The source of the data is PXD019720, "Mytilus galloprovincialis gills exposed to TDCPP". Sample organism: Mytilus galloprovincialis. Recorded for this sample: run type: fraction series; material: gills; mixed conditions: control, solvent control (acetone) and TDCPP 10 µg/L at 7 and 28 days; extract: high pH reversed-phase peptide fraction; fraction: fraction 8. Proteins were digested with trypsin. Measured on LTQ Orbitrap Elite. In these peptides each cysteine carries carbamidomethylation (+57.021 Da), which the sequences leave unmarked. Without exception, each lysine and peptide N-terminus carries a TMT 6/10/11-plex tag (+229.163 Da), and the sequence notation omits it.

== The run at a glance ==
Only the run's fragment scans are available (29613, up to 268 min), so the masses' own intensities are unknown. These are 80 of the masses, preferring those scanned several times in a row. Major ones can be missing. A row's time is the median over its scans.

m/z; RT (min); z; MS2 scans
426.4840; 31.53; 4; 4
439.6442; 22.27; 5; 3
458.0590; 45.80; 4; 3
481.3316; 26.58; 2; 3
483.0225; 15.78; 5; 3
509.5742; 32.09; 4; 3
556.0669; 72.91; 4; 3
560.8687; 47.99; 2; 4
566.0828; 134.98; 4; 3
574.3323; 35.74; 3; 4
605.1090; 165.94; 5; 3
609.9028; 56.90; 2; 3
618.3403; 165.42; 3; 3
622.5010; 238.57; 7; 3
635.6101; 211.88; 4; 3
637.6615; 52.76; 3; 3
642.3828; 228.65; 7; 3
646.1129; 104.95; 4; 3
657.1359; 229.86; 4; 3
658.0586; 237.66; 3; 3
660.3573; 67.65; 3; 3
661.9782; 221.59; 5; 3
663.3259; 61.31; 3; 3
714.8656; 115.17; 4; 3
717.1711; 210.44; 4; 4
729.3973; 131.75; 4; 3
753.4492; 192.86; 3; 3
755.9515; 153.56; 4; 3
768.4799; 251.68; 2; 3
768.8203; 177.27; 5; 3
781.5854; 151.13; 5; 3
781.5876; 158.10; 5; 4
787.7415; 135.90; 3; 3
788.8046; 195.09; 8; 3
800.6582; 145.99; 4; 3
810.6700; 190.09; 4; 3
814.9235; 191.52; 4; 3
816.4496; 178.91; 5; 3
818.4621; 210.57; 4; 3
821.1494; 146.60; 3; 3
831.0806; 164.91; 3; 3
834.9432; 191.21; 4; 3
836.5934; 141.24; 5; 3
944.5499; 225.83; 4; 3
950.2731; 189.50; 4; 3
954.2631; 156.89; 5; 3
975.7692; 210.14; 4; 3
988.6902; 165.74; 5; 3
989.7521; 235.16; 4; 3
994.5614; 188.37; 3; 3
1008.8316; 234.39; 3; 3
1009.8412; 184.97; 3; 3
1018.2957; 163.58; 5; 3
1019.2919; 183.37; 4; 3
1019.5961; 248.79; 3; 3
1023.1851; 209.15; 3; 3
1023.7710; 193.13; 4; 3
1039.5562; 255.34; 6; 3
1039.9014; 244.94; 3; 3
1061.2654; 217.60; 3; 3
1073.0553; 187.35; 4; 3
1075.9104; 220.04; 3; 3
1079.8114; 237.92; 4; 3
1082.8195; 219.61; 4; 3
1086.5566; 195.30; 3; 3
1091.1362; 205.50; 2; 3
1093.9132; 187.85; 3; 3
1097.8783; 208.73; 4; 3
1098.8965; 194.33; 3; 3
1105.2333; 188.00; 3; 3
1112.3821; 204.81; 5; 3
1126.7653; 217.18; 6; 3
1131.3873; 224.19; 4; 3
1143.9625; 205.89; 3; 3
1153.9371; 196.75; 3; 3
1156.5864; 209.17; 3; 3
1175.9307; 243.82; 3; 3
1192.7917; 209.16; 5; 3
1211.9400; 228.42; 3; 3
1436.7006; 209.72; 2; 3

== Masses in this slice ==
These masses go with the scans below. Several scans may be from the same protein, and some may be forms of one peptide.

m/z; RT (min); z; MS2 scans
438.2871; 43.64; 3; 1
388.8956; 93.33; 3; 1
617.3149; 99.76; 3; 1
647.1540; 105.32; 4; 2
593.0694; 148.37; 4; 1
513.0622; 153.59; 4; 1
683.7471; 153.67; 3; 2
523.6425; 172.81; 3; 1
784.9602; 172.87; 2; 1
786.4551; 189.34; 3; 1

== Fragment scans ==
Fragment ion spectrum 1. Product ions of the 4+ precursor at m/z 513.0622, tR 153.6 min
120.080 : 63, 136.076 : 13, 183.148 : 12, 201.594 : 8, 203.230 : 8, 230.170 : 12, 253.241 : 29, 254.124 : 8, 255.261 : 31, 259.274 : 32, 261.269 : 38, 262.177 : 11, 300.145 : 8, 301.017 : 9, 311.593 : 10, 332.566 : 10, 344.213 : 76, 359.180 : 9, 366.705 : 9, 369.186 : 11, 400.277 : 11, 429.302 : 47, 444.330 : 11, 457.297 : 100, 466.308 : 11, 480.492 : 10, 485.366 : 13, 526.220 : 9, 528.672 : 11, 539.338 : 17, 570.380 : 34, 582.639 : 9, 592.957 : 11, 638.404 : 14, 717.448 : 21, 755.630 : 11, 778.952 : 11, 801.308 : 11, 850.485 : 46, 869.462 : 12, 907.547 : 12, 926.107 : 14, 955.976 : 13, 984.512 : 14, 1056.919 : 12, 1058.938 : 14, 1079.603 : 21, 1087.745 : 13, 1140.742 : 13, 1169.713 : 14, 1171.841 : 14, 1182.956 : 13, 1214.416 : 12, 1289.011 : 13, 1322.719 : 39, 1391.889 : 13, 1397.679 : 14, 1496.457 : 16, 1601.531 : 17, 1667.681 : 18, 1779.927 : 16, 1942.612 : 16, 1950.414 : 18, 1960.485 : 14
Leading candidate: NILFVINRPDVYK, almost certain, 99%
From: Nascent polypeptide-associated complex subunit alpha (MGAL_10B088877, A0A8B6F9Y3)
What each peak is:
120.080  imm F
136.076  imm Y
230.170  whole tag
344.213  b1
369.186  RPD internal
429.302  a2
457.297  b2
539.338  y2
570.380  b3
638.404  y3
717.448  b4
850.485  y5

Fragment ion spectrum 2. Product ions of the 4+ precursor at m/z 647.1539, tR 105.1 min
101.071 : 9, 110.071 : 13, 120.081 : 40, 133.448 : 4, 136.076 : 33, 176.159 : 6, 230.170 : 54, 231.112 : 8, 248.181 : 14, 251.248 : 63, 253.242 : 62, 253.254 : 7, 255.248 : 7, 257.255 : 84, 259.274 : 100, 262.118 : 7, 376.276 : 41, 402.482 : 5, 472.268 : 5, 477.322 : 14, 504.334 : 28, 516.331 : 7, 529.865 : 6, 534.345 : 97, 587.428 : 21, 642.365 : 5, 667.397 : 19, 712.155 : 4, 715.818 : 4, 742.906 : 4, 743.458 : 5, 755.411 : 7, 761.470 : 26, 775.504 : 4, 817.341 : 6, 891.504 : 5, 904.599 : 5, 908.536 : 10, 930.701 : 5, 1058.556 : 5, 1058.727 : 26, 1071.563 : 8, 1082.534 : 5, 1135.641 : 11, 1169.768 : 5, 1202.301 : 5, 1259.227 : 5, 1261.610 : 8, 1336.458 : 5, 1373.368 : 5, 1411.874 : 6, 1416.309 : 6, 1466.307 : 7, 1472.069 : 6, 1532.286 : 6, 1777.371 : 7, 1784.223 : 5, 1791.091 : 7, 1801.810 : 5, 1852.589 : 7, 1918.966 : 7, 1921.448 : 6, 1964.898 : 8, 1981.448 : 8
Leading candidate: KKNPPTPVQFNLGTK, almost certain, 99%
From: Matrix metalloproteinase-14 (Membrane-inserted) (MGAL_10B064187, A0A8B6GWE8)
What each peak is:
101.071  imm Q
120.081  imm F
230.170  whole tag
376.276  y1
477.322  y2
516.331  y3-H2O
529.865  b3(2+)
534.345  y3
587.428  b1
743.458  y5-H2O
761.470  y5
775.504  b8(2+)
891.504  y6-NH3
908.536  y6
1058.727  b3

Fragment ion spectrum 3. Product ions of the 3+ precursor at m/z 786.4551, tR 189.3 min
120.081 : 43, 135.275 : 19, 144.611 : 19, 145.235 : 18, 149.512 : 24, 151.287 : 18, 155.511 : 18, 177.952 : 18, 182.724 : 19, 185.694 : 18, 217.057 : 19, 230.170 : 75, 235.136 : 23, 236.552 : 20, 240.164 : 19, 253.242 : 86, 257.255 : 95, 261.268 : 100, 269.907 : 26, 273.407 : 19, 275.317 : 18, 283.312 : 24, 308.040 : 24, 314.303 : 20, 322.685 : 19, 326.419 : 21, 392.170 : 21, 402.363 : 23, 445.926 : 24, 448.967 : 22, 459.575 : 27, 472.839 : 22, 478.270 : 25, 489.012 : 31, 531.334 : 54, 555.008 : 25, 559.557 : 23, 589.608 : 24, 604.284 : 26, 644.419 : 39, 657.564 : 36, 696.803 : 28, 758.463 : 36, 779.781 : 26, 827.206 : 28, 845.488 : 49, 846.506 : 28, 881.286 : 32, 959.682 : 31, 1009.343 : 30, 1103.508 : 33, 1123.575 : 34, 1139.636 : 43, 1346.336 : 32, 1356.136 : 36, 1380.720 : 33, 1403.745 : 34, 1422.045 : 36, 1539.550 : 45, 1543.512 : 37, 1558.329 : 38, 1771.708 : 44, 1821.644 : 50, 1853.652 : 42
Leading candidate: STLINSLFLTDLYKDR, highly likely, 90%
From: Septin (MGAL_10B031471, A0A8B6ET38)
What each peak is:
120.081  imm F
230.170  whole tag
531.334  b3
644.419  b4
758.463  b5
845.488  b6
1139.636  y7

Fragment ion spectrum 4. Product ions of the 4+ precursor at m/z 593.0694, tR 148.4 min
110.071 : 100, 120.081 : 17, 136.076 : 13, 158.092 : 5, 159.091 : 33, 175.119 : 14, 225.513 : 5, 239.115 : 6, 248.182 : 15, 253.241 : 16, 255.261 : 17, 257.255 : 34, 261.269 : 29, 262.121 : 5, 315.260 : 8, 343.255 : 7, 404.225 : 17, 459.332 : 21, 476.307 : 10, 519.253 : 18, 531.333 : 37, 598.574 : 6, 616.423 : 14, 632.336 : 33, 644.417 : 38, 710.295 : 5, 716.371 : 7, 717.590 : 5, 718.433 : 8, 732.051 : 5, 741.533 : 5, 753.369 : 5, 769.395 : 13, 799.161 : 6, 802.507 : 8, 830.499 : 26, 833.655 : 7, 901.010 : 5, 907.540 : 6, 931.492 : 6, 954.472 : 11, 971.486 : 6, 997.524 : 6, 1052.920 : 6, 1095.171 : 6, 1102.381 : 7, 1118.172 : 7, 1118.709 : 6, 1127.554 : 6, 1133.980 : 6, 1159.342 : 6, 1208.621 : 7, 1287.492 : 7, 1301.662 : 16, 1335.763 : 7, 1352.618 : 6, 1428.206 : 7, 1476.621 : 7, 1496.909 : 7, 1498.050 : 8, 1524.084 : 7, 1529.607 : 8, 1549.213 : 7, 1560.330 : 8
Leading candidate: ITSLWHTSLFNAHIDTQR, almost certain, 99%
From: LDLR chaperone MESD (MGAL_10B049479, A0A8B6DAX4)
What each peak is:
110.071  imm H
120.081  imm F
158.092  y1-NH3
159.091  imm W
175.119  y1
239.115  HT internal
262.121  FN internal
315.260  a1
343.255  b1
404.225  y3
519.253  y4
531.333  b3
616.423  a4
632.336  y5
644.417  b4
769.395  y6
802.507  a5
830.499  b5
954.472  y8
1301.662  y11

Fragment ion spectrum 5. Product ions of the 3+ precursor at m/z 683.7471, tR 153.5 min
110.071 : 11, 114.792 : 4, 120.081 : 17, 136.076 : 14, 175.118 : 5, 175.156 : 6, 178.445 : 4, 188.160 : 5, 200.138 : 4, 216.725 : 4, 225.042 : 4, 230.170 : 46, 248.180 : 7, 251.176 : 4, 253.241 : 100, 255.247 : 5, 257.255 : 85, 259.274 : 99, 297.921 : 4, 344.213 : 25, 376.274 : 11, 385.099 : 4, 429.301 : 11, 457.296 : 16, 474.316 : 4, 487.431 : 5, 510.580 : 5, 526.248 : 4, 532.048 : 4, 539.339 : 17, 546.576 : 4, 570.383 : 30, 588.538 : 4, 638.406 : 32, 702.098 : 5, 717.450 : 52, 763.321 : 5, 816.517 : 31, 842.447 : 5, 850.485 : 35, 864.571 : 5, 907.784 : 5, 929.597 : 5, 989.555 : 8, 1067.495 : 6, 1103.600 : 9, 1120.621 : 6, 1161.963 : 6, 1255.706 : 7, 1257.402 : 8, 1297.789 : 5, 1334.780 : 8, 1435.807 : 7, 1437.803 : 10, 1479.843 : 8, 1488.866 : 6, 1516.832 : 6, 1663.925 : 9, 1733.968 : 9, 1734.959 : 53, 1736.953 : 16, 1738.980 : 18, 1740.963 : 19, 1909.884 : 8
The same neutral mass as scan 1, at another charge and at about the same time. The peaks in common include that scan's b1, b2, b3, b4, y2, y3 and y5.
Leading candidate: NILFVINRPDVYK, almost certain, 99%
From: Nascent polypeptide-associated complex subunit alpha (MGAL_10B088877, A0A8B6F9Y3)
What each peak is:
120.081  imm F
136.076  imm Y
230.170  whole tag
344.213  b1
376.274  y1
429.301  a2
457.296  b2
539.339  y2
570.383  b3
638.406  y3
717.450  b4
816.517  b5
850.485  y5
929.597  b6
989.555  y6-NH3
1103.600  y7-NH3
1120.621  y7
1479.843  y10

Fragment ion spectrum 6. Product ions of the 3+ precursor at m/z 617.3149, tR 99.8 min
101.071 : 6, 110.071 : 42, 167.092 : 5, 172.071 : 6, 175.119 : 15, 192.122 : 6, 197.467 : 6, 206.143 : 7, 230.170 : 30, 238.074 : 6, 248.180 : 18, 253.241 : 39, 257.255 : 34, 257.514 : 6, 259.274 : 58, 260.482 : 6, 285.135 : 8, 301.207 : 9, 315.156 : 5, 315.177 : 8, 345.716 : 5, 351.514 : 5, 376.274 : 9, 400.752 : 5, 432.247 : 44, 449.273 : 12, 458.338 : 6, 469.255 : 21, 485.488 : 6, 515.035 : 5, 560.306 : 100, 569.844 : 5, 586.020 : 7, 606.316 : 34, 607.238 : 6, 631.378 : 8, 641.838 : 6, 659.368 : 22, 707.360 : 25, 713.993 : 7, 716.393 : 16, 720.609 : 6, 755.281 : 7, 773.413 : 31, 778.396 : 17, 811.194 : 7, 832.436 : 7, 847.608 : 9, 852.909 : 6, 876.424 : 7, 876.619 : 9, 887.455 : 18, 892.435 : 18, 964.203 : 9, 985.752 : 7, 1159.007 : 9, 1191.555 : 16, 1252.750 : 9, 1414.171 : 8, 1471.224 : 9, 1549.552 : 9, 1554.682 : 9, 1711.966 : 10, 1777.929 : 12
Leading candidate: AMQVGGNANATHFFR, almost certain, 99%
From: ADP-ribosylation factor GTPase-activating protein 2/3 (MGAL_10B027354, A0A8B6GV74)
What each peak is:
101.071  imm Q
110.071  imm H
172.071  GN internal
175.119  y1
230.170  whole tag
285.135  HF internal
301.207  b1
432.247  b2
469.255  y3
560.306  b3
606.316  y4
631.378  a4
659.368  b4
707.360  y5
716.393  b5
773.413  b6
778.396  y6
887.455  b7
892.435  y7
1191.555  y11

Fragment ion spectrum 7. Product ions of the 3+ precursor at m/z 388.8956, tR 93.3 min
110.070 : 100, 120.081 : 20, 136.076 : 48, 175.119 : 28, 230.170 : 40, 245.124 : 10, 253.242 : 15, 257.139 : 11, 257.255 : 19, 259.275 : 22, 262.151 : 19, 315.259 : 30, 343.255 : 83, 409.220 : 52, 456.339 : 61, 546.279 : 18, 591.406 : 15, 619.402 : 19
Leading candidate: LLYHFSR, almost certain, 98%
From: Matrix metalloproteinase-14 (Membrane-inserted) (MGAL_10B064187, A0A8B6GWE8)
What each peak is:
110.070  imm H
120.081  imm F
136.076  imm Y
175.119  y1
230.170  whole tag
245.124  y2-NH3
262.151  y2
315.259  a1
343.255  b1
409.220  y3
456.339  b2
546.279  y4
591.406  a3
619.402  b3

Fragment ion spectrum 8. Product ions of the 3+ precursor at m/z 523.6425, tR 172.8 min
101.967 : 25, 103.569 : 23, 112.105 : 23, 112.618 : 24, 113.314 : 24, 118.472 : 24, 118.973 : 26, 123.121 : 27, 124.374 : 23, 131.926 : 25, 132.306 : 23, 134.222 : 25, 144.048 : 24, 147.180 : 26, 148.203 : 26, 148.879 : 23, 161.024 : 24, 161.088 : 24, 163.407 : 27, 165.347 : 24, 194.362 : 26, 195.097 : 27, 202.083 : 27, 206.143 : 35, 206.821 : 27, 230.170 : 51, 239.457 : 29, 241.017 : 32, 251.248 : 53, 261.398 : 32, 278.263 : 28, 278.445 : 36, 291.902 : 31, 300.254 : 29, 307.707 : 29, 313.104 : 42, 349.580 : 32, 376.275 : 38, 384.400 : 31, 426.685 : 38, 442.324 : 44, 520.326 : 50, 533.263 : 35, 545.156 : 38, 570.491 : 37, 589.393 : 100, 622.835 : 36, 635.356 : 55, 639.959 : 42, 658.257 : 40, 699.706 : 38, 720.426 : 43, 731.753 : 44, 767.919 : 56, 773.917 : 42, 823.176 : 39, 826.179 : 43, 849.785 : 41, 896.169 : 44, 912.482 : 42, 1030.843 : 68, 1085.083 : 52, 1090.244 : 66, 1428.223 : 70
Leading candidate: VIFMLTDGSK, highly likely, 90%
From: LDLR chaperone MESD (MGAL_10B049479, A0A8B6DAX4)
What each peak is:
230.170  whole tag
376.275  y1
442.324  b2
520.326  y3
589.393  b3
635.356  y4
720.426  b4

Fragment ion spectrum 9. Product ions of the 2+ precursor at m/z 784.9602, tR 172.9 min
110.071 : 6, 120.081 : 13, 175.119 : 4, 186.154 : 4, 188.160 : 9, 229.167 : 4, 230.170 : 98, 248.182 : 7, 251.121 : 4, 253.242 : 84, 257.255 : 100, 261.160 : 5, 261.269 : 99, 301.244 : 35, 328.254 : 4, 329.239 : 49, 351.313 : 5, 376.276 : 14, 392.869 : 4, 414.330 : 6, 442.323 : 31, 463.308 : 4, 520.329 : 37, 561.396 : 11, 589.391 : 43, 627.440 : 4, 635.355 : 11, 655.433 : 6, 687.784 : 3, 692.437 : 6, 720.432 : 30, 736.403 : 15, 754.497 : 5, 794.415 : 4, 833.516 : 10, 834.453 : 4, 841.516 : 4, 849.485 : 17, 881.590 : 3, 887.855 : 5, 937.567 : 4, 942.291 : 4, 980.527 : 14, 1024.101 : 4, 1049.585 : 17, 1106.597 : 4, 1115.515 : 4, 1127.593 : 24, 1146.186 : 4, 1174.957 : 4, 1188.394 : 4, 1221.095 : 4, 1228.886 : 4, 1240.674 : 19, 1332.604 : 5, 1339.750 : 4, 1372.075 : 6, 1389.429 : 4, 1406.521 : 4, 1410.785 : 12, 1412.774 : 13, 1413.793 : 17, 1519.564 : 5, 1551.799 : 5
The same neutral mass as scan 8, in a different charge state and at about the same time. Shared peaks include that scan's b2, b3, b4, y1, y3 and y4.
Leading candidate: VIFMLTDGSK, almost certain, 99%
From: LDLR chaperone MESD (MGAL_10B049479, A0A8B6DAX4)
What each peak is:
120.081  imm F
230.170  whole tag
261.160  IF internal
301.244  a1
329.239  b1
376.276  y1
414.330  a2
442.323  b2
463.308  y2
520.329  y3
561.396  a3
589.391  b3
635.355  y4
692.437  a4
720.432  b4
736.403  y5
833.516  b5
849.485  y6
980.527  y7
1049.585  b7
1127.593  y8
1240.674  y9

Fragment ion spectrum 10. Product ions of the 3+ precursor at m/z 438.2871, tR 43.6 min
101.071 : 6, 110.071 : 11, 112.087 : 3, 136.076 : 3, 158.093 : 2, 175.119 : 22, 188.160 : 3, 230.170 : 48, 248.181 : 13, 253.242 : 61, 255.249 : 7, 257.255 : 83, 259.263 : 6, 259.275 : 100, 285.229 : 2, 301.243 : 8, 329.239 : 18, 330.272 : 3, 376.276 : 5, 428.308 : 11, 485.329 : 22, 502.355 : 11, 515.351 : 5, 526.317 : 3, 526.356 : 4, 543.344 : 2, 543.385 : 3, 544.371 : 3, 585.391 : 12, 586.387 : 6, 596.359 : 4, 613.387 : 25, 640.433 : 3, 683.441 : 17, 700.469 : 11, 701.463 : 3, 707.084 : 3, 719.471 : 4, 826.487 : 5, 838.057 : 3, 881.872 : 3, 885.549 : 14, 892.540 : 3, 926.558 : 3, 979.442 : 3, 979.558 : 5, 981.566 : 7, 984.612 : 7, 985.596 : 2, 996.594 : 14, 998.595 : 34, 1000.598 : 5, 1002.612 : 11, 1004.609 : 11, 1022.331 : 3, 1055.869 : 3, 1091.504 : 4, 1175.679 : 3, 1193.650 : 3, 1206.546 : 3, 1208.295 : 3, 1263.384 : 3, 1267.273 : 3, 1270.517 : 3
Leading candidate: VVGQPAKR, almost certain, 99%
From: Tubulin-specific chaperone E (MGAL_10B081489, A0A8B6EV49)
What each peak is:
101.071  imm Q
112.087  imm R-NH3
158.093  y1-NH3
175.119  y1
230.170  whole tag
301.243  a1
329.239  b1
428.308  b2
485.329  b3
515.351  y2-NH3
526.356  PAK internal
585.391  a4
586.387  y3-NH3
596.359  b4-NH3
613.387  b4
683.441  y4-NH3
700.469  y4
885.549  y6
984.612  y7

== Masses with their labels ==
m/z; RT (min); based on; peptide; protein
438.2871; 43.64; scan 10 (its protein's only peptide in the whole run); VVGQPAKR; Tubulin-specific chaperone E (A0A8B6EV49) (rests on one peptide)
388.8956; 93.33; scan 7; LLYHFSR; Matrix metalloproteinase-14 (Membrane-inserted) (A0A8B6GWE8)
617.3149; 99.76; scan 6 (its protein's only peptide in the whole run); AMQVGGNANATHFFR; ADP-ribosylation factor GTPase-activating protein 2/3 (A0A8B6GV74) (rests on one peptide)
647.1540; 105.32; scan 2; KKNPPTPVQFNLGTK; Matrix metalloproteinase-14 (Membrane-inserted) (A0A8B6GWE8)
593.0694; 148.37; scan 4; ITSLWHTSLFNAHIDTQR; LDLR chaperone MESD (A0A8B6DAX4)
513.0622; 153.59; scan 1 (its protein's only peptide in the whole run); NILFVINRPDVYK; Nascent polypeptide-associated complex subunit alpha (A0A8B6F9Y3) (rests on one peptide)
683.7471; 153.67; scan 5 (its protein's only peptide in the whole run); NILFVINRPDVYK; Nascent polypeptide-associated complex subunit alpha (A0A8B6F9Y3) (rests on one peptide)
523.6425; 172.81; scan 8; VIFMLTDGSK; LDLR chaperone MESD (A0A8B6DAX4)
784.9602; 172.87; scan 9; VIFMLTDGSK; LDLR chaperone MESD (A0A8B6DAX4)
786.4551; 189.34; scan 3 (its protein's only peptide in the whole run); STLINSLFLTDLYKDR; Septin (A0A8B6ET38) (rests on one peptide)

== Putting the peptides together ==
- Scans 2 and 7: 2 peptides of Matrix metalloproteinase-14 (Membrane-inserted) (MGAL_10B064187, A0A8B6GWE8). These scans cover residues 91-105 and 366-372 of its 488 residues.
- Scans 4, 8 and 9: 2 peptides of LDLR chaperone MESD (MGAL_10B049479, A0A8B6DAX4). These scans cover residues 126-143 and 151-160 of its 240 residues.